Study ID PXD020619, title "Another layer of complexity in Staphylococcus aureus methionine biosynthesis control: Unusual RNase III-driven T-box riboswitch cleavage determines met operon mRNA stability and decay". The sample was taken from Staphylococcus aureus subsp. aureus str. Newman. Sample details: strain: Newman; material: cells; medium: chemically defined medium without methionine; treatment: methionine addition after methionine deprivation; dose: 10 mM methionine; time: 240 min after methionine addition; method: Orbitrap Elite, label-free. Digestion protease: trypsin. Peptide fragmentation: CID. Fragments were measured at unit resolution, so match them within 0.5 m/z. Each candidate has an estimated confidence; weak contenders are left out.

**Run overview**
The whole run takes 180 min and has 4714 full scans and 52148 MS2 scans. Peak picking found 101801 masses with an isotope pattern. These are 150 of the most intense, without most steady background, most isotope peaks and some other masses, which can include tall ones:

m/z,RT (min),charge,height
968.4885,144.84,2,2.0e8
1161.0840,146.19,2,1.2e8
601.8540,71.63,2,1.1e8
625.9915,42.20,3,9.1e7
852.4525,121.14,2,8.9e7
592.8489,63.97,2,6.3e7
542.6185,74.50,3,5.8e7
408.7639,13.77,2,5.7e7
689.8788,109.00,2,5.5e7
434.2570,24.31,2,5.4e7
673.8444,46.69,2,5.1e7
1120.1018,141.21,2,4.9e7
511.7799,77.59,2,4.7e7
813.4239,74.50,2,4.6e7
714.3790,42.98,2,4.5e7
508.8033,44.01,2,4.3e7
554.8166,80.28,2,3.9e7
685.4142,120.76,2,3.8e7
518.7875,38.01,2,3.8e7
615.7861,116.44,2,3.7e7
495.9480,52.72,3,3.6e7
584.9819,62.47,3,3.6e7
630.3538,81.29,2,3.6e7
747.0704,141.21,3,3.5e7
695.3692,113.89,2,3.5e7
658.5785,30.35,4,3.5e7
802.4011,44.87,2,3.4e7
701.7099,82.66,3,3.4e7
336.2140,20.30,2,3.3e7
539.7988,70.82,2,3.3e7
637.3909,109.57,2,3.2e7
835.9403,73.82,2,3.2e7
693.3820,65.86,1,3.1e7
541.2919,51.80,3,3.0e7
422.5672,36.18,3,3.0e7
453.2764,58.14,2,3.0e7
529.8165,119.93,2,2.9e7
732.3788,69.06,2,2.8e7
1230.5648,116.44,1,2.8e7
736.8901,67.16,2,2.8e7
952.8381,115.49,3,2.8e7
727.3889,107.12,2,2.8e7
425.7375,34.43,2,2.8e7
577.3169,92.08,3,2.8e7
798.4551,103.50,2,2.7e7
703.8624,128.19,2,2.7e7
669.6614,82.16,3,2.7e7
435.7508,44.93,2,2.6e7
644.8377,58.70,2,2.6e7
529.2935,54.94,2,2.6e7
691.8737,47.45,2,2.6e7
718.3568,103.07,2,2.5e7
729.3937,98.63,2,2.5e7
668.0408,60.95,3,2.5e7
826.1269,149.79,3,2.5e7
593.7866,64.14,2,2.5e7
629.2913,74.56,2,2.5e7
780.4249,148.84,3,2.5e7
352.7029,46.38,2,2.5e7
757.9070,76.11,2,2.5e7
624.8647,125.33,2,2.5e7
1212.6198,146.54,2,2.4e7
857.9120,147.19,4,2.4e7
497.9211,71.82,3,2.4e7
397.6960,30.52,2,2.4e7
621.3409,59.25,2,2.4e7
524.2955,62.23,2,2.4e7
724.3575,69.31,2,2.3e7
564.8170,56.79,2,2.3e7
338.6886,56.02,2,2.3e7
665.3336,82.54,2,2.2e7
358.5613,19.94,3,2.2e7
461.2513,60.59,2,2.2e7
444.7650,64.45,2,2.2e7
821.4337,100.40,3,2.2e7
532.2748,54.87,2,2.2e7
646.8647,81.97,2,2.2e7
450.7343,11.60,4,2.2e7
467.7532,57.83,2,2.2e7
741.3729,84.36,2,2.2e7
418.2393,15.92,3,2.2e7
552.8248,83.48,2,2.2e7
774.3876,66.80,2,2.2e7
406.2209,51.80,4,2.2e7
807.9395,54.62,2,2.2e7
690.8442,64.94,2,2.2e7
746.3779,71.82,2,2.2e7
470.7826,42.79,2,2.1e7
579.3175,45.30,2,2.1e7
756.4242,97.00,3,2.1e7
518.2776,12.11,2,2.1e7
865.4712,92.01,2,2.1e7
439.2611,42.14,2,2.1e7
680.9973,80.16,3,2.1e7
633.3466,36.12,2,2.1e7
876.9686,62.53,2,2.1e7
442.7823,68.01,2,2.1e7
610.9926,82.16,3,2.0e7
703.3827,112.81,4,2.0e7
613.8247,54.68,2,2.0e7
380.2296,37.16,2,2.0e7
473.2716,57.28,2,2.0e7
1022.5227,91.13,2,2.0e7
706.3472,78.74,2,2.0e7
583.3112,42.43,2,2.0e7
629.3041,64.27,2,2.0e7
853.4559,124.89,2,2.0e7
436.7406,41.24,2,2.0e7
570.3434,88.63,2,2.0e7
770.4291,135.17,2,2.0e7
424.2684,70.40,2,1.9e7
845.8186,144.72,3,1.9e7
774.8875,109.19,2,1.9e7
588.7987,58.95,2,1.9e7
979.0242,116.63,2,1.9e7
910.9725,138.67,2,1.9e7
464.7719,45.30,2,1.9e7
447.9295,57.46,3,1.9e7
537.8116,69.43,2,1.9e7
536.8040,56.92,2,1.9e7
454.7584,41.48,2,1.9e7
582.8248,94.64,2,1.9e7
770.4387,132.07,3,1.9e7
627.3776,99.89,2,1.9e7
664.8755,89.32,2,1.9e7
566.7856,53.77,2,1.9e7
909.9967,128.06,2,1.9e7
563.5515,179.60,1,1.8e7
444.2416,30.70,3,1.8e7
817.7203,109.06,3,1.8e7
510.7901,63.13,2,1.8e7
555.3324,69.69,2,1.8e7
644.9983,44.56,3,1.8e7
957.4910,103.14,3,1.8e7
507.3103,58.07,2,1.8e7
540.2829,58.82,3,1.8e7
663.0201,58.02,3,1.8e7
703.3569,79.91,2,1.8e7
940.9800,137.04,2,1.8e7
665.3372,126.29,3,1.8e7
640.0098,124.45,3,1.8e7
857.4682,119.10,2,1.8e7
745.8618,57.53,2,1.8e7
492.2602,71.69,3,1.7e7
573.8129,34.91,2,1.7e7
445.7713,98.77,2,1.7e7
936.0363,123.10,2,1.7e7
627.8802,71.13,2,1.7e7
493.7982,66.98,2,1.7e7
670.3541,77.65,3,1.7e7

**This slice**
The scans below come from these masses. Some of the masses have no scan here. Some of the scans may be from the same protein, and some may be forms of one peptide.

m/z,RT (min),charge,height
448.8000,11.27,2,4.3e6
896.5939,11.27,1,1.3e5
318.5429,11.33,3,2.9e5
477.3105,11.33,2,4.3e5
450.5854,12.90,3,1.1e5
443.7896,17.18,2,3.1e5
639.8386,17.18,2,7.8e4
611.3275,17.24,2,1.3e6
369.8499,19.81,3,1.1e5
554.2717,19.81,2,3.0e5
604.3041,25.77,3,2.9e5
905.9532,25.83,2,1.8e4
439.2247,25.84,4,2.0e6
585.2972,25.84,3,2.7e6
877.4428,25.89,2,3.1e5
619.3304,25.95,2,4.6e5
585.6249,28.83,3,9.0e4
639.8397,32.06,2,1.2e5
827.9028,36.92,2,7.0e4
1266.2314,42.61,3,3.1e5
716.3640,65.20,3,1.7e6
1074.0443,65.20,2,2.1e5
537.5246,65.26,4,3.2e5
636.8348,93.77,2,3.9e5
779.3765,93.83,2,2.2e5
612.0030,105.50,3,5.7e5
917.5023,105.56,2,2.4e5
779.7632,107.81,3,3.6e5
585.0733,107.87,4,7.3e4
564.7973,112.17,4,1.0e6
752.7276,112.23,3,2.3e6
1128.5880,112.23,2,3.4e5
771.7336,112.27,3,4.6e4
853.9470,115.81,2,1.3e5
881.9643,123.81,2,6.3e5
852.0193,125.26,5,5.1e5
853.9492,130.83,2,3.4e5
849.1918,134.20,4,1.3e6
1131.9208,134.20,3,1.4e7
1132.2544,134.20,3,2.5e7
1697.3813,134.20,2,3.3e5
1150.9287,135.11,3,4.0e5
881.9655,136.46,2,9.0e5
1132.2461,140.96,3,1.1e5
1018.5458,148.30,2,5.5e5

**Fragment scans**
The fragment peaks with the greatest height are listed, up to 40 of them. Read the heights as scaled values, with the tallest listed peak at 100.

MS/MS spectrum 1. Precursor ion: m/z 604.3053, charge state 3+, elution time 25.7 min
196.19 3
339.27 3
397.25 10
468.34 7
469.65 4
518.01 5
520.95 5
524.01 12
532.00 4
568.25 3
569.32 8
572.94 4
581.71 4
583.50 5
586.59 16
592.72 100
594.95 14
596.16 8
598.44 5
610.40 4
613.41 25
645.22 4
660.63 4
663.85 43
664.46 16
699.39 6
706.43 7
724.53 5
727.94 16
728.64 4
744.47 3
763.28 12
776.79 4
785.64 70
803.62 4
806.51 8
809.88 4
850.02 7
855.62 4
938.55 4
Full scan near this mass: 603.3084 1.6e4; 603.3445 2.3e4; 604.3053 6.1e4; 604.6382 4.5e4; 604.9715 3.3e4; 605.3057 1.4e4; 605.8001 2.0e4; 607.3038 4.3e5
Identified fragments: y_4 = 610.40; y_5 +N = 724.53; y_6 +M = 855.62; y_8 2+ +NA = 520.95; y_10 2+ +GQ = 613.41; y_11 2+ +T = 663.85; y_12 2+ +A = 699.39; y_13 2+ +G = 727.94; y_14 2+ +D = 785.64; y_14 3+ = 524.01; y_5-H2O = 706.43; b_4-NH3 = 397.25; b_6-H2O = 568.25; b_6-NH3 = 569.32; b_12-H2O 2+ = 592.72; precursor-H2O 3+ = 598.44
Suggested sequence: QIDGATGQNAMNH[Carbamidomethyl]IKR
Confidence: weak
Lower-ranked matches: QIDGATGQNAMNHIK[Carbamidomethyl]R [very weak]
These differ only in where the modification sits.

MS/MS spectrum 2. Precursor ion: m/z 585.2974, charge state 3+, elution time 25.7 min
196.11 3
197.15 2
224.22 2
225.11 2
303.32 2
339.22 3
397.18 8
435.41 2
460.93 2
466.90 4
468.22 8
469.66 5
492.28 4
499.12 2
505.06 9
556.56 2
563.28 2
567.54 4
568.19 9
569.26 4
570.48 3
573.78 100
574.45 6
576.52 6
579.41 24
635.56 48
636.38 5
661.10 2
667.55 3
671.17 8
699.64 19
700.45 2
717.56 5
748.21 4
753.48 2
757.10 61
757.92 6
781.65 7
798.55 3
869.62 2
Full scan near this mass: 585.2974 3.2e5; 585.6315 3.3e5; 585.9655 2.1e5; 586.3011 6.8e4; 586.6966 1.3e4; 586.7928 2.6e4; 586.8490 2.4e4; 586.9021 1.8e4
Identified fragments: y_2 +KR = 303.32; y_5 +NHI = 667.55; y_6 +M = 798.55; y_8 2+ +NA = 492.28; y_11 2+ +TGQ = 635.56; y_12 2+ +A = 671.17; y_13 2+ +G = 699.64; y_14 2+ +D = 757.10; y_14 3+ = 505.06; b_3-H2O = 339.22; b_4-NH3 = 397.18; b_5-NH3 = 468.22; b_6-H2O = 568.19; precursor-H2O 3+ = 579.41
Suggested sequence: QIDGATGQNAMNHIKR
Confidence: very strong

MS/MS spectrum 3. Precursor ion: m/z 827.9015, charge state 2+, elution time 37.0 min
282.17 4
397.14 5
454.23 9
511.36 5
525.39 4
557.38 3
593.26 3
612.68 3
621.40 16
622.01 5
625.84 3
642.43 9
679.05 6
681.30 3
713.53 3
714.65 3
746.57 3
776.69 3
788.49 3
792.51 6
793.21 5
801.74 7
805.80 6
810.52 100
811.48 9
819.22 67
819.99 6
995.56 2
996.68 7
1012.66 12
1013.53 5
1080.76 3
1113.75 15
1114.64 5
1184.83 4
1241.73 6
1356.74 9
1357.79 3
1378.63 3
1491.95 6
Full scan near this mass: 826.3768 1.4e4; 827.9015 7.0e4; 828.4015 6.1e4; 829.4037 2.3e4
Identified fragments: y_4 = 511.36; y_5 +M = 642.43; y_6 +A = 713.53; y_9 +GQN = 1012.66; y_10 +T = 1113.75; y_10 2+ = 557.38; y_12 +GA = 1241.73; y_12 2+ = 621.40; y_13 +D = 1356.74; y_13 2+ = 679.05; b_10 = 1013.53; b_2-NH3 = 282.17; b_3-NH3 = 397.14; b_4-NH3 = 454.23; b_5-NH3 = 525.39; b_13-NH3 = 1378.63; y_7-NH3 or b_8-H2O = 810.52; precursor-H2O 2+ = 819.22; y_10 13C = 1114.64; y_13 13C = 1357.79
Suggested sequence: [Carbamidomethyl]-QIDGATGQNAMNHIK
Confidence: weak

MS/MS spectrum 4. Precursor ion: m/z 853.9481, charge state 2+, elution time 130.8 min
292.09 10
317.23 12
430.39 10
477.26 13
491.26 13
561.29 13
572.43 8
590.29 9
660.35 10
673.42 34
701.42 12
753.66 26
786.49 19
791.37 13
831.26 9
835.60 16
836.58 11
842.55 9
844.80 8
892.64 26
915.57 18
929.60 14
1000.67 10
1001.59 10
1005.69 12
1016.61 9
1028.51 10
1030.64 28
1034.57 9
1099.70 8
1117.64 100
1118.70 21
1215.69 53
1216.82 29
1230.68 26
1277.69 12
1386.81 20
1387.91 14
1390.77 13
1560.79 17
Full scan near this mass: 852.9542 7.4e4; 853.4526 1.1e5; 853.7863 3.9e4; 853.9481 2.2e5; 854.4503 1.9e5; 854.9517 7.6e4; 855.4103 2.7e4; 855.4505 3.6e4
Identified fragments: y_3 +AVK = 317.23; y_4 +L = 430.39; y_6 +NE = 673.42; y_7 +I = 786.49; y_8 +E = 915.57; y_9 +D = 1030.64; y_10 +S = 1117.64; y_11 +I = 1230.68; b_4 = 477.26; b_5 +I = 590.29; b_9 = 1034.57; b_11 +NE = 1277.69; b_12 +L = 1390.77; b_14 +AV = 1560.79; b_5-H2O = 572.43; b_6-NH3 = 660.35; b_9-H2O = 1016.61; precursor-H2O 2+ = 844.80; y_10 13C = 1118.70
Suggested sequence: SIFQ[Deamidated]ISDEINELAVK
Confidence: strong

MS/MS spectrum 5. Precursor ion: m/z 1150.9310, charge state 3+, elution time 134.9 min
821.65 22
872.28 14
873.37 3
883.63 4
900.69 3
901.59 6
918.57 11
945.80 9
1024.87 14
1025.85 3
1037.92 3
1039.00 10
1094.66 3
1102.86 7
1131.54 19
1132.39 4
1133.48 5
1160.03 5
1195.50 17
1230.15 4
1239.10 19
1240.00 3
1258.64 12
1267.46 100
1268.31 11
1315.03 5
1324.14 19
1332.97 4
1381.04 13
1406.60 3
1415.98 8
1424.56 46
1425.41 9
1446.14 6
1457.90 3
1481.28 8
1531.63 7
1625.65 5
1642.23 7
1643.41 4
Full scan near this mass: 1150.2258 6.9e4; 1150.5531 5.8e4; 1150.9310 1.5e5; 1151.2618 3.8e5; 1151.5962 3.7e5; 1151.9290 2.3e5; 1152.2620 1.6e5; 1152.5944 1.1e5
Identified fragments: y_10 = 1024.87; y_12 +NH[Carbamidomethyl] = 1332.97; y_13 +I = 1446.14; y_15 +PV = 1642.23; y_15 2+ = 821.65; y_16 2+ +T = 872.28; y_17 2+ +F = 945.80; y_18 2+ +W = 1039.00; y_20 2+ +GQ = 1131.54; y_21 2+ +G = 1160.03; y_22 2+ +A = 1195.50; y_23 2+ +S = 1239.10; y_24 2+ +G = 1267.46; y_25 2+ +I = 1324.14; y_26 2+ +N = 1381.04; y_27 2+ +S = 1424.56; y_28 2+ +I = 1481.28; y_29 2+ +T = 1531.63; b_9 = 918.57; y_24-H2O 2+ = 1258.64; b_9-H2O = 900.69; b_9-NH3 = 901.59; y_10 13C = 1025.85; y_15 13C = 1643.41
Suggested sequence: GATC[Carbamidomethyl]TISNIGSAGGQWFTPVINH[Carbamidomethyl]PEVAILGIGR
Confidence: moderate
Lower-ranked matches: GATC[Carbamidomethyl]TISNIGSAGGQWFTPVINHPE[Carbamidomethyl]VAILGIGR [very weak]
These differ only in where the modification sits.

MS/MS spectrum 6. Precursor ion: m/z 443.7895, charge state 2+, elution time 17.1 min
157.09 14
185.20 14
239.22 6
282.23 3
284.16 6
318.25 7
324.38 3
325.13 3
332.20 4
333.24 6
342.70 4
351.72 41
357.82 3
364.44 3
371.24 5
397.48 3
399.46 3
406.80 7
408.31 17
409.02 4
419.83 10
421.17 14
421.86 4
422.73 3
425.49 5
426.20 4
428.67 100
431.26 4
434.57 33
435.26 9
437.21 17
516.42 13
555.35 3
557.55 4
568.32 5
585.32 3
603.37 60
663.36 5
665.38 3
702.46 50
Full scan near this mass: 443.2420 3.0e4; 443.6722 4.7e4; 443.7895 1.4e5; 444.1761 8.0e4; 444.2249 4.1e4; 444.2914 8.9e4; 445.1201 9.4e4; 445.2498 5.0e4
Identified fragments: y_2 +K[Carbamidomethyl]K = 332.20; y_4 +AL = 516.42; y_5 +S = 603.37; y_6 +V = 702.46; y_6 2+ = 351.72; y_7 2+ +L = 408.31; b_2 +AL = 185.20; b_3 +V = 284.16; b_4 +S = 371.24; b_6 +AL = 555.35; y_5-H2O = 585.32; a_2 = 157.09; precursor-H2O 2+ = 434.57
Suggested sequence: ALVSALK[Carbamidomethyl]K
Confidence: moderate
Lower-ranked matches: ALVSALKK[Carbamidomethyl] [very weak]
These differ only in where the modification sits.

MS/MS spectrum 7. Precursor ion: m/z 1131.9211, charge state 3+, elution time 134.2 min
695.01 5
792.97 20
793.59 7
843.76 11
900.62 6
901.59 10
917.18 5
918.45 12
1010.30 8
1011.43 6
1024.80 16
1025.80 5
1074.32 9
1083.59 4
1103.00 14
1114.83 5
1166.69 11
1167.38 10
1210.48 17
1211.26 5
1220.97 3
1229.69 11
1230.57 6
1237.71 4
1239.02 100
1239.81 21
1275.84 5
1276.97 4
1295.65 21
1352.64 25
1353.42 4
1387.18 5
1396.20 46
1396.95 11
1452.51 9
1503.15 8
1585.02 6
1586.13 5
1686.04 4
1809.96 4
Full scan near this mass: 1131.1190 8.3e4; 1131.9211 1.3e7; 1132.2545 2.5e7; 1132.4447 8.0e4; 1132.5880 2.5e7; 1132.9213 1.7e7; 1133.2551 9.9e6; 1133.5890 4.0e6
Identified fragments: y_10 = 1024.80; y_12 +NH = 1275.84; y_13 2+ +I = 695.01; y_15 +PV = 1585.02; y_15 2+ = 792.97; y_16 +T = 1686.04; y_16 2+ = 843.76; y_17 2+ +F = 917.18; y_18 2+ +W = 1010.30; y_19 2+ +Q = 1074.32; y_20 2+ +G = 1103.00; y_22 2+ +AG = 1166.69; y_23 2+ +S = 1210.48; y_24 2+ +G = 1239.02; y_25 2+ +I = 1295.65; y_26 2+ +N = 1352.64; y_27 2+ +S = 1396.20; y_28 2+ +I = 1452.51; y_29 2+ +T = 1503.15; b_9 = 918.45; b_18 = 1809.96; b_9-H2O = 900.62; b_9-NH3 = 901.59; b_14-H2O or y_24-H2O 2+ = 1229.69; y_10 13C = 1025.80; y_12 13C = 1276.97; y_15 13C = 1586.13
Suggested sequence: GATC[Carbamidomethyl]TISNIGSAGGQWFTPVINHPEVAILGIGR
Confidence: very strong

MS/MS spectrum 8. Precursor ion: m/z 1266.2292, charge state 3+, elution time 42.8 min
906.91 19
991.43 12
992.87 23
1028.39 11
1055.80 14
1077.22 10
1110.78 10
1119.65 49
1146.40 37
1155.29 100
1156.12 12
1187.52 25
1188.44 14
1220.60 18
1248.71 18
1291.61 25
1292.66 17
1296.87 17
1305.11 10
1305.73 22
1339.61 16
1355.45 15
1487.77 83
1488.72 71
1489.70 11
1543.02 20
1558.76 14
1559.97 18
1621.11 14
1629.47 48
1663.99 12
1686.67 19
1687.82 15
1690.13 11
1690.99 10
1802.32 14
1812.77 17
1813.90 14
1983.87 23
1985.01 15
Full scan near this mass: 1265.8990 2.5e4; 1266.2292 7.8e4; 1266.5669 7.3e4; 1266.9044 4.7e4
Identified fragments: y_8 = 991.43; y_9 +Q = 1119.65; y_10 +T = 1220.60; y_11 +A = 1291.61; y_13 +PV = 1487.77; y_14 +A = 1558.76; y_15 +Q[Deamidated] = 1687.82; y_18 2+ +PAE = 992.87; y_24 2+ = 1305.73; y_30 2+ = 1629.47; y_31 2+ +D = 1686.67; b_11 = 1187.52; b_13 +PA = 1355.45; b_17 = 1812.77; b_17 2+ = 906.91; b_22 2+ = 1155.29; b_26 2+ = 1339.61; b_32 2+ = 1690.13; y_24-H2O 2+ = 1296.87; b_22-H2O 2+ = 1146.40; b_20 2+ or b_30 3+ = 1055.80; b_11 13C = 1188.44; y_11 13C = 1292.66; y_13 13C = 1488.72; b_17 13C = 1813.90
Suggested sequence: GHDDDSSSKEEPAKEEAPAEQ[Deamidated]APVATQTEEVDENR
Confidence: weak
Lower-ranked matches: GHDDDSSSKEEPAKEEAPAEQAPVATQTEEVDENR isolated at M+1 [very weak]

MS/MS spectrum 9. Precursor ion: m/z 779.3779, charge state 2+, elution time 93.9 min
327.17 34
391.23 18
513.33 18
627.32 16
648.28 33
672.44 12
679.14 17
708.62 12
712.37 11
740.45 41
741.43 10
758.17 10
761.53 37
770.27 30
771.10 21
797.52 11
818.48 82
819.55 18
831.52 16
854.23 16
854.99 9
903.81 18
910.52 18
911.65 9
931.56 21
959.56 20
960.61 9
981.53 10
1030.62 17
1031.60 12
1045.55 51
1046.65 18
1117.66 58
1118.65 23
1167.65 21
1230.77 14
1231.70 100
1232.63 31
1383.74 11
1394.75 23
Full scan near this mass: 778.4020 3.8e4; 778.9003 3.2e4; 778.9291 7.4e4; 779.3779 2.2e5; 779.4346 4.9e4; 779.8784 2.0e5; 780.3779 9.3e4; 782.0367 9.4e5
Identified fragments: y_3 +TDR = 391.23; y_6 +AAD = 648.28; y_7 +I = 761.53; y_8 +G = 818.48; y_9 +I = 931.56; y_10 +N = 1045.55; y_11 +W = 1231.70; y_12 +Y = 1394.75; b_2 +[Delta:H(2)C(2)]-HY = 327.17; b_3 +W = 513.33; b_4 +N = 627.32; b_5 +I = 740.45; b_6 +G = 797.52; b_7 +I = 910.52; b_8 +A = 981.53; b_10 +AD = 1167.65; b_12 +TD = 1383.74; a_5 = 712.37; precursor-H2O 2+ = 770.27; b_5 13C = 741.43; y_8 13C = 819.55; b_7 13C = 911.65; y_10 13C = 1046.65; y_11 13C = 1232.63
Suggested sequence: [Delta:H(2)C(2)]-HYWNIGIAADTDR
Confidence: strong

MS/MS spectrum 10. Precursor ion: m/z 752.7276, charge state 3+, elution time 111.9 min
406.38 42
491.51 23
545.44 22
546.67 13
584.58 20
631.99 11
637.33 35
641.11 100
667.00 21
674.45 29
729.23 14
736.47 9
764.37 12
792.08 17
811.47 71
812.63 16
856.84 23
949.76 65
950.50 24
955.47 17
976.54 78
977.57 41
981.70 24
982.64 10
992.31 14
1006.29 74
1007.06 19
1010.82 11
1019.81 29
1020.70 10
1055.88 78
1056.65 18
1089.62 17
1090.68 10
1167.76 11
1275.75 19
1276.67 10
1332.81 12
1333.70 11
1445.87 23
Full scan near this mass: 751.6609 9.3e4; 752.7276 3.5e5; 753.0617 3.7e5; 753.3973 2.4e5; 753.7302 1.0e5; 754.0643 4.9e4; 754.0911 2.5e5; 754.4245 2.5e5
Identified fragments: y_5 = 545.44; y_6 +E = 674.45; y_7 +H = 811.47; y_7 2+ = 406.38; y_9 +GI = 981.70; y_9 2+ = 491.51; y_11 +GE = 1167.76; y_11 2+ = 584.58; y_12 2+ +I = 641.11; y_17 2+ = 955.47; y_17 3+ = 637.33; y_18 2+ +E = 1019.81; y_19 3+ +F = 729.23; b_6 = 764.37; b_8 +PD = 976.54; b_9 +I = 1089.62; b_11 +GE = 1275.75; b_12 +G = 1332.81; b_12 2+ = 667.00; b_13 +I = 1445.87; b_14 2+ +H = 792.08; b_15 2+ +E = 856.84; b_17 2+ +GE = 949.76; b_18 2+ +I = 1006.29; b_19 2+ +V = 1055.88; y_12-H2O 2+ = 631.99; y_18-H2O 2+ = 1010.82; a_6 = 736.47; y_7 13C = 812.63; b_8 13C = 977.57; y_9 13C = 982.64; b_9 13C = 1090.68; b_11 13C = 1276.67; b_12 13C = 1333.70
Suggested sequence: AFEFRLPDIGEGIHEGEIVK
Confidence: very strong

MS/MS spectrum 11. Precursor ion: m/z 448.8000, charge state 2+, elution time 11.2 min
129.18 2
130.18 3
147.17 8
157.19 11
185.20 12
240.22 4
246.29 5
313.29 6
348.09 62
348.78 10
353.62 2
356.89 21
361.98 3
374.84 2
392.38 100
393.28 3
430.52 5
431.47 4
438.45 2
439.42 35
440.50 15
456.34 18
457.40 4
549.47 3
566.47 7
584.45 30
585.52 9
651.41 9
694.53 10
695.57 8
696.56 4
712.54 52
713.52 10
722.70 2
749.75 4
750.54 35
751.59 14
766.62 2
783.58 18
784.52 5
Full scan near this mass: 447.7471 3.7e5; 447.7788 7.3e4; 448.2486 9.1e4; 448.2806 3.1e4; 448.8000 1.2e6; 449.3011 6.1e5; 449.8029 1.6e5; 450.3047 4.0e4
Identified fragments: y_1 +K = 147.17; y_2 +V = 246.29; y_4 +PI = 456.34; y_5 +K = 584.45; y_6 +Q = 712.54; y_6 2+ = 356.89; y_7 +A = 783.58; y_7 2+ = 392.38; b_2 +IA = 185.20; b_3 +Q = 313.29; b_6 +KPI = 651.41; b_7 +V = 750.54; y_1-H2O = 129.18; y_1-NH3 = 130.18; y_4-H2O = 438.45; y_5-H2O = 566.47; y_6-H2O = 694.53; y_7-NH3 = 766.62; a_2 = 157.19; y_4 13C = 457.40; y_5 13C = 585.52; y_6 13C = 713.52; b_7 13C = 751.59; y_7 13C = 784.52
Suggested sequence: IAQKPIVK
Confidence: very strong

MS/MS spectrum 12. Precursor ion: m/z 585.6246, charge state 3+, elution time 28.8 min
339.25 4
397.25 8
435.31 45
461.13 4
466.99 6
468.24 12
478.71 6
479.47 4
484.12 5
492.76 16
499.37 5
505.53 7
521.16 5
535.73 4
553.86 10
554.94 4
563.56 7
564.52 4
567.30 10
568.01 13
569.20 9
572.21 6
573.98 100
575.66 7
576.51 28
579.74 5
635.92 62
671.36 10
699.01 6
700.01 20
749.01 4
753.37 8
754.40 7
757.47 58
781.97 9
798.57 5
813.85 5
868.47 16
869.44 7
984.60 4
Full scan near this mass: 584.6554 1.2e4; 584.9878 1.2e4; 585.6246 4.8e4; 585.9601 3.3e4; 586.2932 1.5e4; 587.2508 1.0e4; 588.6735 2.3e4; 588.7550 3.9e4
Compared with scan 2, this peptide measures about 0.98 Da heavier. Recurring here: that scan's y_6, y_8 2+, y_11 2+, y_12 2+, y_13 2+ and y_14 2+.
Identified fragments: y_6 = 798.57; y_8 +N[Deamidated]A = 984.60; y_8 2+ = 492.76; y_11 2+ +TGQ = 635.92; y_12 2+ +A = 671.36; y_13 2+ +G = 700.01; y_14 2+ +D = 757.47; y_15 2+ +I = 813.85; b_3-H2O = 339.25; b_4-NH3 = 397.25; b_5-NH3 = 468.24; b_8-H2O = 753.37; b_9-H2O = 868.47; b_15-H2O 2+ = 781.97
Suggested sequence: QIDGATGQN[Deamidated]AMNHIKR
Confidence: strong
Lower-ranked matches: QIDGATGQNAMN[Deamidated]HIKR [very weak]
These differ only in where the modification sits.

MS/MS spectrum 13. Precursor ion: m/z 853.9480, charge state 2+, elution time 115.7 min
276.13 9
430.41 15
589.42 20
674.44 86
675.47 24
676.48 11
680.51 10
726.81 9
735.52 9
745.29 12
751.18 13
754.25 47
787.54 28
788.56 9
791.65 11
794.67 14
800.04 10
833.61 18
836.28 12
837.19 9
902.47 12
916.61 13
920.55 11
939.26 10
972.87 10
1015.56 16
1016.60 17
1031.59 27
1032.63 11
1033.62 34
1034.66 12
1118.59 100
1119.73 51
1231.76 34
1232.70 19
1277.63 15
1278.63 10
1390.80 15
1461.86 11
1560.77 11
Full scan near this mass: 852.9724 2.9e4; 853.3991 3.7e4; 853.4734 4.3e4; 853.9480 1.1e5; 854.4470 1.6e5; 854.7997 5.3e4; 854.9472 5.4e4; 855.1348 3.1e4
Same precursor as scan 4, but 15 min earlier. A modification may sit on another residue here, which would move the fragments between the two sites. Recurring here: scan 4's b_11, b_12, b_14 and y_4.
Identified fragments: y_4 = 430.41; y_6 +N[Deamidated]E = 674.44; y_7 +I = 787.54; y_8 +E = 916.61; y_9 +D = 1031.59; y_10 +S = 1118.59; y_11 +I = 1231.76; y_12 2+ +Q = 680.51; y_13 2+ +F = 754.25; b_5 = 589.42; b_6 +S = 676.48; b_8 +DE = 920.55; b_9 +I = 1033.62; b_11 +N[Deamidated]E = 1277.63; b_12 +L = 1390.80; b_13 +A = 1461.86; b_14 +V = 1560.77; b_8-H2O = 902.47; b_9-H2O = 1015.56; b_9-NH3 = 1016.60; y_6 13C = 675.47; y_7 13C = 788.56; y_9 13C = 1032.63; b_9 13C = 1034.66; y_10 13C = 1119.73; y_11 13C = 1232.70; b_11 13C = 1278.63
Suggested sequence: SIFQISDEIN[Deamidated]ELAVK
Confidence: strong

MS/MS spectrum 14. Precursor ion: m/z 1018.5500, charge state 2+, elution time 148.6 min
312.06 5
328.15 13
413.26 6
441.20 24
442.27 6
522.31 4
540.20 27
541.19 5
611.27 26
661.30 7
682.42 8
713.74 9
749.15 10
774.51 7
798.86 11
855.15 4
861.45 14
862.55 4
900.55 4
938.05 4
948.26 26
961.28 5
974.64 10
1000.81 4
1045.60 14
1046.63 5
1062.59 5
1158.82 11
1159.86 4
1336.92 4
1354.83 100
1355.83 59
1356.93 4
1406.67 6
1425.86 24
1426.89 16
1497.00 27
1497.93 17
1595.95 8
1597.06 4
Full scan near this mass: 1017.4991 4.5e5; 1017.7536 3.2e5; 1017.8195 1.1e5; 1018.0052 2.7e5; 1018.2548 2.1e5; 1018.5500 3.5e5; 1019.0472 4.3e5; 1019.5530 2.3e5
Identified fragments: y_5 = 661.30; y_6 +L = 774.51; y_7 +S = 861.45; y_8 +L = 974.64; y_9 +A = 1045.60; y_10 +L = 1158.82; y_12 +PV = 1354.83; y_13 +A = 1425.86; y_13 2+ = 713.74; y_14 +A = 1497.00; y_14 2+ = 749.15; y_15 +V = 1595.95; y_15 2+ = 798.86; y_16 2+ +I = 855.15; y_18 2+ +GE = 948.26; b_3 +[Delta:H(2)C(2)]-DGE = 328.15; b_4 +I = 441.20; b_5 +V = 540.20; b_6 +A = 611.27; b_7 +A = 682.42; b_11 = 1062.59; y_12-H2O = 1336.92; b_5-H2O = 522.31; a_4 = 413.26; b_4 13C = 442.27; b_5 13C = 541.19; y_7 13C = 862.55; y_9 13C = 1046.63; y_10 13C = 1159.86; y_12 13C = 1355.83; y_13 13C = 1426.89; y_14 13C = 1497.93; y_15 13C = 1597.06
Suggested sequence: [Delta:H(2)C(2)]-DGEIVAAPVLALSLSFDHR
Confidence: strong

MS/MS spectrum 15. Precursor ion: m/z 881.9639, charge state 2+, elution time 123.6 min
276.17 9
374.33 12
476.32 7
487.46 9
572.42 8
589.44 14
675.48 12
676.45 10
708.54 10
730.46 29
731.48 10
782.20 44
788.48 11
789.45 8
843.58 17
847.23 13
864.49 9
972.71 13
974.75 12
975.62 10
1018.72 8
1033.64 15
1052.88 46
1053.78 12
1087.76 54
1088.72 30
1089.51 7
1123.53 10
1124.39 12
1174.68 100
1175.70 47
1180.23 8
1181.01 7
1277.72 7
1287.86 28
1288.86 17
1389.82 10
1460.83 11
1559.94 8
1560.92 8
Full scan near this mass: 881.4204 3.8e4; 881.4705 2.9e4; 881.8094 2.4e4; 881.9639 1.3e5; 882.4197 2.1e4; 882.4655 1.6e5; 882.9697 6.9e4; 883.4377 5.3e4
Identified fragments: no ion series assigned
Suggested sequence: unidentified

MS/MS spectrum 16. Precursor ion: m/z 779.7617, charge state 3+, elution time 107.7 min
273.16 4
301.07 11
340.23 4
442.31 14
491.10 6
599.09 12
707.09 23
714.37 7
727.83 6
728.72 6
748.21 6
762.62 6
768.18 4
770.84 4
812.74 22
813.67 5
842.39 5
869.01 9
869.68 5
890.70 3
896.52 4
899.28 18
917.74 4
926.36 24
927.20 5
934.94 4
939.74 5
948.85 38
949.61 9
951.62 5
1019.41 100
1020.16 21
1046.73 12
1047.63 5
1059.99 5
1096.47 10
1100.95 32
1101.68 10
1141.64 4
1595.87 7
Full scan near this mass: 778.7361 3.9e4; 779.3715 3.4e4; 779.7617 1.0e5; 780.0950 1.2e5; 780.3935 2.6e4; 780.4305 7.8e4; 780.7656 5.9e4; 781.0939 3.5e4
Identified fragments: y_4 = 442.31; y_9 2+ = 491.10; y_11 2+ +TD = 599.09; y_14 2+ +AAD = 727.83; y_16 2+ +GI = 812.74; y_17 2+ +I = 869.01; y_18 2+ +N = 926.36; y_19 2+ +W = 1019.41; y_20 2+ +Y = 1100.95; b_2 +HY = 301.07; b_5 +WNI = 714.37; b_10 = 1141.64; b_15 2+ = 842.39; b_16 2+ +L = 899.28; b_17 2+ +V = 948.85; b_19 2+ +PV = 1046.73; b_20 2+ +V = 1096.47; a_2 = 273.16
Suggested sequence: HYWNIGIAADTDRGLLVPVVK
Confidence: very strong

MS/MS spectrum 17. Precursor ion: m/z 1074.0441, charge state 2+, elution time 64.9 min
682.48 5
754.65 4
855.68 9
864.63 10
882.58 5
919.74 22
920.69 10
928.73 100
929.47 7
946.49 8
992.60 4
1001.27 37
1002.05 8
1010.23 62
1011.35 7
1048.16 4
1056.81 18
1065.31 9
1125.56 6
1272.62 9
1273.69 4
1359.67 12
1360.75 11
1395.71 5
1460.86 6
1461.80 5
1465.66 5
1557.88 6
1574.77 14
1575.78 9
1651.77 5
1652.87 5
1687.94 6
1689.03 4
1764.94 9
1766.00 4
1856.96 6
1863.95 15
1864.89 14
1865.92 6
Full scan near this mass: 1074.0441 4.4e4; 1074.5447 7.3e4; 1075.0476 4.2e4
Identified fragments: y_6 = 682.48; y_8 +EA = 882.58; y_10 +NE = 1125.56; y_11 +F = 1272.62; y_12 +S = 1359.67; y_13 +T = 1460.86; y_14 +N = 1574.77; y_15 +L = 1687.94; y_17 2+ +PA = 928.73; y_18 2+ +Y = 1010.23; b_13 = 1465.66; b_15 +GE = 1651.77; b_16 +I = 1764.94; b_17 +V = 1863.95; y_14-NH3 = 1557.88; y_17-H2O 2+ = 919.74; b_18 2+ or y_18-H2O 2+ = 1001.27; precursor-H2O 2+ = 1065.31; y_11 13C = 1273.69; y_12 13C = 1360.75; y_13 13C = 1461.80; y_14 13C = 1575.78; b_15 13C = 1652.87; y_15 13C = 1689.03; b_16 13C = 1766.00; b_17 13C = 1864.89
Suggested sequence: KYPALNTSFNEEAGEIVHK
Confidence: very strong

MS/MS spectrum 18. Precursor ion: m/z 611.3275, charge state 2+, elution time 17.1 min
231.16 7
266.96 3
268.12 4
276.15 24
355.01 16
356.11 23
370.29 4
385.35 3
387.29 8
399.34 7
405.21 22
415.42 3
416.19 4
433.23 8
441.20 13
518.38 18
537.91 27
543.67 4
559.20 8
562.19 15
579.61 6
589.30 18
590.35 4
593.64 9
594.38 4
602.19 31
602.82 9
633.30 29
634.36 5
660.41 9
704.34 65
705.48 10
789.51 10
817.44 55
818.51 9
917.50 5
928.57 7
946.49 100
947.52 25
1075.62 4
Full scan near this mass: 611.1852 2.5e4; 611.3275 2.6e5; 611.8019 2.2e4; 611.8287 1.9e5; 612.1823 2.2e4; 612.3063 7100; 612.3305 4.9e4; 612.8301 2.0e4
Identified fragments: y_4 = 433.23; y_5 +E = 562.19; y_6 +A = 633.30; y_7 +A = 704.34; y_8 +I = 817.44; y_9 +E = 946.49; y_10 2+ +K = 537.91; b_2 +FK = 276.15; b_3 +E = 405.21; b_4 +I = 518.38; b_5 +A = 589.30; b_6 +A = 660.41; b_7 +E = 789.51; b_8 +Q = 917.50; b_10 +GT = 1075.62; y_2-NH3 = 231.16; y_4-NH3 = 416.19; y_9-H2O = 928.57; b_3-H2O = 387.29; precursor-H2O 2+ = 602.19; b_5 13C = 590.35; y_6 13C = 634.36; y_7 13C = 705.48; y_8 13C = 818.51; y_9 13C = 947.52
Suggested sequence: FKEIAAEQGTK
Confidence: very strong

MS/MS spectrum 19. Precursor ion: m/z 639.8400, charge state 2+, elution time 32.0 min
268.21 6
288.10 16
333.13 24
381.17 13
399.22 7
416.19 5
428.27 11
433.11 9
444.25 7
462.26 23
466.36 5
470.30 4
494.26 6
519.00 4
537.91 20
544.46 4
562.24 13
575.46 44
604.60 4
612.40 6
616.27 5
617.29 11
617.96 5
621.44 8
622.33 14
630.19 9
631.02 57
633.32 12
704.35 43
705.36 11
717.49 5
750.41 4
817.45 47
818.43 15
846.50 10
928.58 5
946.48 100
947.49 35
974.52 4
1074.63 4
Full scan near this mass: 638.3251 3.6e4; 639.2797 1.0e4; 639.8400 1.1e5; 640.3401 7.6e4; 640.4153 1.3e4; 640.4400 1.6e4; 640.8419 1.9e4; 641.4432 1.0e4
Compared with scan 18, the neutral mass is about 57.03 Da heavier. Recurring here: scan 18's y_4, y_5, y_6, y_7, y_8, y_9 and y_10 2+. Shifted by that mass: that scan's b_2 to 333.13, b_3 to 462.26, b_4 to 575.46, b_6 to 717.49, b_7 to 846.50.
Identified fragments: y_4 = 433.11; y_5 +E = 562.24; y_6 +A = 633.32; y_7 +A = 704.35; y_8 +I = 817.45; y_9 +E = 946.48; y_10 +K = 1074.63; y_10 2+ = 537.91; b_2 +[Carbamidomethyl]-FK = 333.13; b_3 +E = 462.26; b_4 +I = 575.46; b_6 +AA = 717.49; b_7 +E = 846.50; b_8 +Q = 974.52; y_3-NH3 = 288.10; y_4-NH3 = 416.19; y_6-NH3 = 616.27; y_9-H2O = 928.58; b_3-H2O = 444.25; precursor-H2O 2+ = 631.02; y_7 13C = 705.36; y_8 13C = 818.43; y_9 13C = 947.49
Suggested sequence: [Carbamidomethyl]-FKEIAAEQGTK
Confidence: strong

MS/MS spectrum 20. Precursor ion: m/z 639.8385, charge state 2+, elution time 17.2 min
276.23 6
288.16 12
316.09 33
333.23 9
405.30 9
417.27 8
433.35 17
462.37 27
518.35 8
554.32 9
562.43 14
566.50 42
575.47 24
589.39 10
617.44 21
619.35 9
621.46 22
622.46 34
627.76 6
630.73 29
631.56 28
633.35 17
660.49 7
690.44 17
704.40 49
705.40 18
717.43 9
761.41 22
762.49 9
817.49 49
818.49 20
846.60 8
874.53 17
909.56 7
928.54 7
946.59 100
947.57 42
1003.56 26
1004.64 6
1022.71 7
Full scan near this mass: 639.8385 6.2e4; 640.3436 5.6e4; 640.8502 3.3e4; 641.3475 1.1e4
Identified fragments: y_4 = 433.35; y_5 +E = 562.43; y_6 +A = 633.35; y_7 +A = 704.40; y_8 +I = 817.49; y_9 +E = 946.59; y_10 2+ +K[Carbamidomethyl] = 566.50; b_2 +FK[Carbamidomethyl] = 333.23; b_3 +E = 462.37; b_4 +I = 575.47; b_6 +AA = 717.43; b_7 +E = 846.60; y_3-NH3 = 288.16; y_9-H2O = 928.54; precursor-H2O 2+ = 630.73; y_7 13C = 705.40; y_8 13C = 818.49; y_9 13C = 947.57
Suggested sequence: FK[Carbamidomethyl]EIAAEQGTK
Confidence: weak
Lower-ranked matches: [Carbamidomethyl]-FKEIAAEQGTK [very weak]
These differ only in where the modification sits.

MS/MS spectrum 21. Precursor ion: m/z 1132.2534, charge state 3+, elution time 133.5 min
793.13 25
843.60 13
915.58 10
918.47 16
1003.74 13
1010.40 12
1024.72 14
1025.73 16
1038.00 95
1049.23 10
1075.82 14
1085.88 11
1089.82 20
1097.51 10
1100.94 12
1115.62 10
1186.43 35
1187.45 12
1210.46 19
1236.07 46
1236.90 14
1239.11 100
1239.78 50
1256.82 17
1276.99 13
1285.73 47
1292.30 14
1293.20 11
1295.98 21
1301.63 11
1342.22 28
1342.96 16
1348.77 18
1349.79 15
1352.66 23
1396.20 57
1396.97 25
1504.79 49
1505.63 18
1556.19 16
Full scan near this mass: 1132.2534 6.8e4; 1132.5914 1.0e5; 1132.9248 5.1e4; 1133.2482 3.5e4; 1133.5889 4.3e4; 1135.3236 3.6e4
Identified fragments: y_10 = 1024.72; y_24 2+ = 1239.11; y_25 2+ +I = 1295.98; y_26 2+ +N = 1352.66; y_27 2+ +S = 1396.20; y_31 3+ = 1089.82; b_9 = 918.47; b_20 2+ = 1003.74; b_23 2+ +IN[Deamidated]H = 1186.43; b_26 2+ +PEV = 1348.77
Suggested sequence: GATC[Carbamidomethyl]TISNIGSAGGQWFTPVIN[Deamidated]HPEVAILGIGR
Confidence: weak
Lower-ranked matches: GATC[Carbamidomethyl]TISNIGSAGGQ[Deamidated]WFTPVINHPEVAILGIGR [very weak]
These differ only in where the modification sits.

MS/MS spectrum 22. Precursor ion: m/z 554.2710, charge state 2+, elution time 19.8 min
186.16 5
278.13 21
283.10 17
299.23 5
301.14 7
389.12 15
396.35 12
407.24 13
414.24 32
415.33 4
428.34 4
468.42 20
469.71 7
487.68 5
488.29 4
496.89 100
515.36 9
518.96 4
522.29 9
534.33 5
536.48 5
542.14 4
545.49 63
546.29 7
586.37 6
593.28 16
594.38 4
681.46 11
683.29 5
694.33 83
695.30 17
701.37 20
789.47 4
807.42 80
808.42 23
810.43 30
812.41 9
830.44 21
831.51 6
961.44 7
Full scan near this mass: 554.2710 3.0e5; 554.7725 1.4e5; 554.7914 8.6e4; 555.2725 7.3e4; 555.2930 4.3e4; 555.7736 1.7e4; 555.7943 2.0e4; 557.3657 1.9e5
Identified fragments: y_2 +MK = 278.13; y_3 +E = 407.24; y_4 +D = 522.29; y_5 +A = 593.28; y_6 +T = 694.33; y_7 +L = 807.42; y_8 2+ +K = 468.42; y_9 2+ +G = 496.89; b_3 +DGK = 301.14; b_4 +L = 414.24; b_5 +T = 515.36; b_6 +A = 586.37; b_7 +D = 701.37; b_8 +E = 830.44; b_9 +M = 961.44; y_3-H2O = 389.12; y_7-H2O = 789.47; b_3-H2O = 283.10; b_4-H2O = 396.35; b_7-H2O = 683.29; b_8-H2O = 812.41; precursor-H2O 2+ = 545.49; b_4 13C = 415.33; y_5 13C = 594.38; y_6 13C = 695.30; y_7 13C = 808.42; b_8 13C = 831.51
Suggested sequence: DGKLTADEMK
Confidence: very strong

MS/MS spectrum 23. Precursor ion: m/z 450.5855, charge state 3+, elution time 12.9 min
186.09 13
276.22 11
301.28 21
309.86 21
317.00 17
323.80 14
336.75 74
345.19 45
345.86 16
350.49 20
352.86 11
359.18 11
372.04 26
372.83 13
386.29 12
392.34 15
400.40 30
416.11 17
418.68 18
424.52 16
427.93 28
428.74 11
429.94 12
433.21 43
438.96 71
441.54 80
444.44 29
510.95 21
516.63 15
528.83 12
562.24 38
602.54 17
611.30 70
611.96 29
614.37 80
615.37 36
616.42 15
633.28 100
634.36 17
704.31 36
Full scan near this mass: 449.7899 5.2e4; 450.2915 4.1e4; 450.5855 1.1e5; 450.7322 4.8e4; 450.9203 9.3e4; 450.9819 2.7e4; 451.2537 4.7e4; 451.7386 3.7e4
Against scan 19, this peptide measures about 71.07 Da heavier. The peaks in common include scan 19's y_4, y_5, y_6 and y_7.
Identified fragments: y_4 = 433.21; y_5 +E = 562.24; y_6 +A = 633.28; y_6 2+ = 317.00; y_7 +A = 704.31; y_7 2+ = 352.86; y_11 2+ = 611.30; b_2 +KF = 276.22; b_5 2+ +KEI = 323.80; y_4-NH3 = 416.11; b_6 2+ or y_10 3+ = 359.18; b_11 2+ or y_11-H2O 2+ = 602.54; y_6 13C = 634.36
Suggested sequence: KFKEIAAEQGTK
Confidence: very strong

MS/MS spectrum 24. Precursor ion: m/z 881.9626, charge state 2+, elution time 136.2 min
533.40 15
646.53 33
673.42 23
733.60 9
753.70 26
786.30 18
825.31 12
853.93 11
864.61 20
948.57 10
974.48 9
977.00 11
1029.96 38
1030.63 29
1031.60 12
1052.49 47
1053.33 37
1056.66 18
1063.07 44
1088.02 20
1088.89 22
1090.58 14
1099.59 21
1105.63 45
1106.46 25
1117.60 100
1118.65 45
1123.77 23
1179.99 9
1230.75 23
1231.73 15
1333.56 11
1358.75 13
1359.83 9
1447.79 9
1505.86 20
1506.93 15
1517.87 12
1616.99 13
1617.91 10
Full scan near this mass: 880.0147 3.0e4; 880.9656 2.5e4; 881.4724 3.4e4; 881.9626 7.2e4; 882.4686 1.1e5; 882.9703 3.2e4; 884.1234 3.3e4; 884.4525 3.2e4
Against scan 4, this peptide measures about 56.03 Da heavier. Recurring here: that scan's y_6, y_9, y_10 and y_11. Shifted by that mass: scan 4's b_4 to 533.40, b_5 to 646.53, b_9 to 1090.58, b_11 to 1333.56, b_14 to 1616.99.
Identified fragments: y_6 = 673.42; y_9 +DEI = 1030.63; y_10 +S = 1117.60; y_11 +I = 1230.75; y_12 +Q = 1358.75; y_13 +F = 1505.86; y_13 2+ = 753.70; b_4 = 533.40; b_5 +I = 646.53; b_6 +S = 733.60; b_9 +DEI = 1090.58; b_11 +NE = 1333.56; b_13 +LA = 1517.87; b_14 +V = 1616.99; y_10-H2O = 1099.59; y_9 13C = 1031.60; y_10 13C = 1118.65; y_11 13C = 1231.73; y_12 13C = 1359.83; y_13 13C = 1506.93; b_14 13C = 1617.91
Suggested sequence: [Carbamidomethyl]-SIFQISDEINELAVK
Confidence: moderate

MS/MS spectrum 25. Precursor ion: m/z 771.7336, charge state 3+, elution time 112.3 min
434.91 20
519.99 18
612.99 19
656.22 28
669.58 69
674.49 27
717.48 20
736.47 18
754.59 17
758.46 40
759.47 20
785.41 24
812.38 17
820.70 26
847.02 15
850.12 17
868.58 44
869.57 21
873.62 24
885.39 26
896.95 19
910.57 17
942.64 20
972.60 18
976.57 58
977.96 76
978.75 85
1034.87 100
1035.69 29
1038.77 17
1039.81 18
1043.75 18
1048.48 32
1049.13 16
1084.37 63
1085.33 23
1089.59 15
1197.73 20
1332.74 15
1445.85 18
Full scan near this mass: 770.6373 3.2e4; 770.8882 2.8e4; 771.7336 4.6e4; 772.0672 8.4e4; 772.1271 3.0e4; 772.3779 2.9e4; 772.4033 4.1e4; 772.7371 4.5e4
Against scan 10, this peptide measures about 57.02 Da heavier. Recurring here: that scan's b_8, b_9, b_12, b_13 and y_6. Shifted by that mass, divided by the ion's charge: that scan's b_14 2+ to 820.70, b_15 2+ to 885.39, b_17 2+ to 977.96, b_18 2+ to 1034.87, b_19 2+ to 1084.37.
Identified fragments: y_6 = 674.49; y_7 +H[Carbamidomethyl] = 868.58; y_7 2+ = 434.91; y_9 +GI = 1038.77; y_9 2+ = 519.99; y_11 2+ +GE = 612.99; y_12 2+ +I = 669.58; y_18 2+ = 1048.48; b_8 = 976.57; b_9 +I = 1089.59; b_12 +GEG = 1332.74; b_13 +I = 1445.85; b_14 2+ +H[Carbamidomethyl] = 820.70; b_15 2+ +E = 885.39; b_17 2+ +GE = 977.96; b_18 2+ +I = 1034.87; b_19 2+ +V = 1084.37; a_6 = 736.47; y_7 13C = 869.57
Suggested sequence: AFEFRLPDIGEGIH[Carbamidomethyl]EGEIVK
Confidence: strong

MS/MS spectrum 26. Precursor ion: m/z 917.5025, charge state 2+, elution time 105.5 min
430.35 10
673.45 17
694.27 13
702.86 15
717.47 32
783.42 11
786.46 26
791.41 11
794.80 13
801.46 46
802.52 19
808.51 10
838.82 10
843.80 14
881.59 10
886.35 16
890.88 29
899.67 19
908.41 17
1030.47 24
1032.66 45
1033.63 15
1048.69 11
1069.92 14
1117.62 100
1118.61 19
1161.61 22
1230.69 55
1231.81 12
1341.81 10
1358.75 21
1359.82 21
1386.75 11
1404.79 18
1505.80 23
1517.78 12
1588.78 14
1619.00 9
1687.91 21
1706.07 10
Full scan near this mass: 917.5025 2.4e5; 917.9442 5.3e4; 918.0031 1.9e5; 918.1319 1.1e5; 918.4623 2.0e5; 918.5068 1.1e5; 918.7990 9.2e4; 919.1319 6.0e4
Compared with scan 4, this peptide measures about 127.11 Da heavier. Recurring here: that scan's y_4, y_6, y_9, y_10 and y_11. Shifted by that mass: that scan's b_5 to 717.47 (b_6 here), b_9 to 1161.61 (b_10 here), b_11 to 1404.79 (b_12 here), b_12 to 1517.78 (b_13 here), b_14 to 1687.91 (b_15 here).
Identified fragments: y_4 = 430.35; y_6 +NE = 673.45; y_9 +DEI = 1030.47; y_10 +S = 1117.62; y_11 +I = 1230.69; y_12 +Q = 1358.75; y_13 +F = 1505.80; y_14 +I = 1619.00; y_15 +S = 1706.07; b_6 = 717.47; b_9 +SDE = 1048.69; b_10 +I = 1161.61; b_12 +NE = 1404.79; b_12 2+ = 702.86; b_13 +L = 1517.78; b_14 +A = 1588.78; b_15 +V = 1687.91; y_12-NH3 = 1341.81; b_12-H2O = 1386.75; y_7 or b_7-H2O = 786.46; precursor-H2O 2+ = 908.41; y_10 13C = 1118.61; y_11 13C = 1231.81; y_12 13C = 1359.82
Suggested sequence: KSIFQISDEINELAVK
Confidence: very strong

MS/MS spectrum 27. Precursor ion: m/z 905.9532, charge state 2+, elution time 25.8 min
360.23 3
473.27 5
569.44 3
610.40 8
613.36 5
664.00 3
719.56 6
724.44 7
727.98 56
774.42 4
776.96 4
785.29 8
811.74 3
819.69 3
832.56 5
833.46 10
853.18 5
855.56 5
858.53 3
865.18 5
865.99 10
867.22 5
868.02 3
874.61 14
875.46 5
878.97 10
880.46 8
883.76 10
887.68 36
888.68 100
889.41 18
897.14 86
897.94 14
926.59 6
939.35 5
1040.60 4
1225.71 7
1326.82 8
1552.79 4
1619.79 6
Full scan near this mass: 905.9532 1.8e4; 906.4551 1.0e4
Compared with scan 2, this peptide measures about 57.02 Da heavier. Shifted by that mass, divided by the ion's charge: scan 2's y_2 to 360.23, y_5 to 724.44, y_6 to 855.56, y_11 2+ to 664.00, y_13 2+ to 727.98.
Identified fragments: y_2 +K[Carbamidomethyl]R = 360.23; y_3 +I = 473.27; y_4 +H = 610.40; y_5 +N = 724.44; y_6 +M = 855.56; y_7 +A = 926.59; y_8 +N = 1040.60; y_10 +GQ = 1225.71; y_10 2+ = 613.36; y_11 +T = 1326.82; y_11 2+ = 664.00; y_13 2+ +GA = 727.98; y_14-NH3 = 1552.79; b_6-NH3 = 569.44; b_10-NH3 = 939.35; b_15-NH3 = 1619.79; precursor-H2O 2+ = 897.14
Suggested sequence: QIDGATGQNAMNHIK[Carbamidomethyl]R
Confidence: moderate

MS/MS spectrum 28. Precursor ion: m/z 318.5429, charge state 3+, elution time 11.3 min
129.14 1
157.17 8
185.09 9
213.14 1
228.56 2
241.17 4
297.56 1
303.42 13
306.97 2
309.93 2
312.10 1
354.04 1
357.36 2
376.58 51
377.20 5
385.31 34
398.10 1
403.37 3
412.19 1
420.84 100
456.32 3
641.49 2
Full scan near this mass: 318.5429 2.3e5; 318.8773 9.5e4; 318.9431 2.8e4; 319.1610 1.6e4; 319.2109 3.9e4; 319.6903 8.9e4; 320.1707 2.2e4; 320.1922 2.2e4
Against scan 11, the neutral mass is about 57.02 Da heavier. Recurring here: that scan's b_2 and y_4. Shifted by that mass, divided by the ion's charge: scan 11's y_6 2+ to 385.31, y_7 2+ to 420.84.
Identified fragments: y_4 = 456.32; y_4 2+ = 228.56; y_6 2+ +QK[Carbamidomethyl] = 385.31; y_7 2+ +A = 420.84; b_2 +IA = 185.09; a_2 = 157.17
Suggested sequence: IAQK[Carbamidomethyl]PIVK
Confidence: strong

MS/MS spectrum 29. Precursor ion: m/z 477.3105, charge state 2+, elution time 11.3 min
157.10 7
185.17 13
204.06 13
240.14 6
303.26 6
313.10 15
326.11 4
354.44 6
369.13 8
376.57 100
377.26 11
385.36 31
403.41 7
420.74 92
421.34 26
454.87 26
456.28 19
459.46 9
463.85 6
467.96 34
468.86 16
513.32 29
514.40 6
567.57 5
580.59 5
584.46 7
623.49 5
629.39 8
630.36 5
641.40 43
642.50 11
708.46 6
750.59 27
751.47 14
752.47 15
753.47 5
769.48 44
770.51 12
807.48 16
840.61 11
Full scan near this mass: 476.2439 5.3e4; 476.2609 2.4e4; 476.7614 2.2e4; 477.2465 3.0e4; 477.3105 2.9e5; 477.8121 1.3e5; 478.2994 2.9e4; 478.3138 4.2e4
Identified fragments: y_4 = 456.28; y_5 +K[Carbamidomethyl] = 641.40; y_6 +Q = 769.48; y_6 2+ = 385.36; y_7 +A = 840.61; y_7 2+ = 420.74; b_2 +IA = 185.17; b_3 +Q = 313.10; b_6 +K[Carbamidomethyl]PI = 708.46; b_7 +V = 807.48; y_5-H2O = 623.49; y_6-NH3 = 752.47; a_2 = 157.10; precursor-H2O 2+ = 467.96; y_5 13C = 642.50; y_6-NH3 13C = 753.47; y_6 13C = 770.51
Suggested sequence: IAQK[Carbamidomethyl]PIVK
Confidence: weak
Lower-ranked matches: IAQKPIVK[Carbamidomethyl] [very weak]
These differ only in where the modification sits.

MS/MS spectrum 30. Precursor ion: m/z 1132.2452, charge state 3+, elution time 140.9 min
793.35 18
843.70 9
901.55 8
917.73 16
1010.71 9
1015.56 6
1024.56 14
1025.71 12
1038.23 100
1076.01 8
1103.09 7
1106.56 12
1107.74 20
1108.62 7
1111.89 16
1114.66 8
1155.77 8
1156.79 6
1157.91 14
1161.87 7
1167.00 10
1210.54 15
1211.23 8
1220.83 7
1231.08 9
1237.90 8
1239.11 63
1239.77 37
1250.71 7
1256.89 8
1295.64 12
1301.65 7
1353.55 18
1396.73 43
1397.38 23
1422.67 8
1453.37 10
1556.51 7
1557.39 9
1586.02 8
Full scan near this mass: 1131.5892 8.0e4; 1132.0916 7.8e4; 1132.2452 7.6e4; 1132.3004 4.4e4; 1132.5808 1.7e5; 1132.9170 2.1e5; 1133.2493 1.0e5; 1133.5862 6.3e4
Compared with scan 7, this peptide measures about 0.97 Da heavier. Shared peaks include that scan's y_10, y_18 2+, y_20 2+, y_22 2+, y_23 2+, y_24 2+ and y_25 2+.
Identified fragments: y_10 = 1024.56; y_11 +H = 1161.87; y_15 = 1586.02; y_17 2+ +FT = 917.73; y_18 2+ +W = 1010.71; y_20 2+ +GQ = 1103.09; y_22 2+ +AG = 1167.00; y_23 2+ +S = 1210.54; y_24 2+ +G = 1239.11; y_25 2+ +I = 1295.64; y_27 2+ +SN = 1396.73
Suggested sequence: GATC[Carbamidomethyl]TISNIGSAGGQWFTPVIN[Deamidated]HPEVAILGIGR
Confidence: moderate

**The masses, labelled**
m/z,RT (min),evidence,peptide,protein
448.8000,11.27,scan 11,IAQKPIVK,pdhC
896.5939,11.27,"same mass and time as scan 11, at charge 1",IAQKPIVK,pdhC
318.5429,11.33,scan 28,IAQK[Carbamidomethyl]PIVK,pdhC
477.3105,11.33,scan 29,IAQK[Carbamidomethyl]PIVK (only a guess),"pdhC, if the peptide is right"
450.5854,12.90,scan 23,KFKEIAAEQGTK,pdhC
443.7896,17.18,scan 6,ALVSALK[Carbamidomethyl]K (uncertain),"pdhC, if the peptide is right"
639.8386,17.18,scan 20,FK[Carbamidomethyl]EIAAEQGTK (only a guess),"pdhC, if the peptide is right"
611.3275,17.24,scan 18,FKEIAAEQGTK,pdhC
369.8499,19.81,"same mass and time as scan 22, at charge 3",DGKLTADEMK,pdhC
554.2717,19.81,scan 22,DGKLTADEMK,pdhC
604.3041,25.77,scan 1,QIDGATGQNAMNH[Carbamidomethyl]IKR (only a guess),"pdhC, if the peptide is right"
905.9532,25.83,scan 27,QIDGATGQNAMNHIK[Carbamidomethyl]R (uncertain),"pdhC, if the peptide is right"
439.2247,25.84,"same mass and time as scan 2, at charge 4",QIDGATGQNAMNHIKR,pdhC
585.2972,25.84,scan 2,QIDGATGQNAMNHIKR,pdhC
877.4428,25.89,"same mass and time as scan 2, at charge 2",QIDGATGQNAMNHIKR,pdhC
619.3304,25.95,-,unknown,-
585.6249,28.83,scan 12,QIDGATGQN[Deamidated]AMNHIKR (site uncertain),pdhC
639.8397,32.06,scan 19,[Carbamidomethyl]-FKEIAAEQGTK,pdhC
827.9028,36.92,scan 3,[Carbamidomethyl]-QIDGATGQNAMNHIK (only a guess),"pdhC, if the peptide is right"
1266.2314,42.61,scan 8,GHDDDSSSKEEPAKEEAPAEQ[Deamidated]APVATQTEEVDENR (uncertain),"pdhC, if the peptide is right"
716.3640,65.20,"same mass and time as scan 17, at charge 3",KYPALNTSFNEEAGEIVHK,pdhC
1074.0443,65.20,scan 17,KYPALNTSFNEEAGEIVHK,pdhC
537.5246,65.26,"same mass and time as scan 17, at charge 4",KYPALNTSFNEEAGEIVHK,pdhC
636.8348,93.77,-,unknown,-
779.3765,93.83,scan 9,[Delta:H(2)C(2)]-HYWNIGIAADTDR,pdhC
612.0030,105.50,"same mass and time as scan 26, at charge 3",KSIFQISDEINELAVK,pdhC
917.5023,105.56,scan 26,KSIFQISDEINELAVK,pdhC
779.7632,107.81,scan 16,HYWNIGIAADTDRGLLVPVVK,pdhC
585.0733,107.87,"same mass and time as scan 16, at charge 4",HYWNIGIAADTDRGLLVPVVK,pdhC
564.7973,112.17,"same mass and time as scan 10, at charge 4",AFEFRLPDIGEGIHEGEIVK,pdhC
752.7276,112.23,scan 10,AFEFRLPDIGEGIHEGEIVK,pdhC
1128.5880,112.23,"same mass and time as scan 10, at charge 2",AFEFRLPDIGEGIHEGEIVK,pdhC
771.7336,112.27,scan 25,AFEFRLPDIGEGIH[Carbamidomethyl]EGEIVK,pdhC
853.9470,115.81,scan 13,SIFQISDEIN[Deamidated]ELAVK,pdhC
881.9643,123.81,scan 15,unknown,-
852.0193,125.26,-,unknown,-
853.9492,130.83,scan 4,SIFQ[Deamidated]ISDEINELAVK,pdhC
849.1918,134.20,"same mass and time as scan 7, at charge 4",GATC[Carbamidomethyl]TISNIGSAGGQWFTPVINHPEVAILGIGR,pdhC
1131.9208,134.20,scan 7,GATC[Carbamidomethyl]TISNIGSAGGQWFTPVINHPEVAILGIGR,pdhC
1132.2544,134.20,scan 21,GATC[Carbamidomethyl]TISNIGSAGGQWFTPVIN[Deamidated]HPEVAILGIGR (only a guess),"pdhC, if the peptide is right"
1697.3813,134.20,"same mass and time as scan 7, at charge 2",GATC[Carbamidomethyl]TISNIGSAGGQWFTPVINHPEVAILGIGR,pdhC
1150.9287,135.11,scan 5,GATC[Carbamidomethyl]TISNIGSAGGQWFTPVINH[Carbamidomethyl]PEVAILGIGR (uncertain),"pdhC, if the peptide is right"
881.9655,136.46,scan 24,[Carbamidomethyl]-SIFQISDEINELAVK (uncertain),"pdhC, if the peptide is right"
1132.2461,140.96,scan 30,GATC[Carbamidomethyl]TISNIGSAGGQWFTPVIN[Deamidated]HPEVAILGIGR (uncertain),"pdhC, if the peptide is right"
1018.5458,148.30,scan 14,[Delta:H(2)C(2)]-DGEIVAAPVLALSLSFDHR,pdhC

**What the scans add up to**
- Scans 2, 4, 7, 9, 10, 11, 12, 13, 14, 16, 17, 18, 19, 22, 23, 25, 26 and 28: 13 peptides of Dihydrolipoyllysine-residue acetyltransferase component of pyruvate dehydrogenase complex (pdhC, Q59821). These scans cover residues 2-21, 243-254, 271-310, 315-330 and 333-418 of its 430 residues. Scans 1, 3, 5, 6, 8, 20, 21, 24, 27, 29 and 30 may belong here too.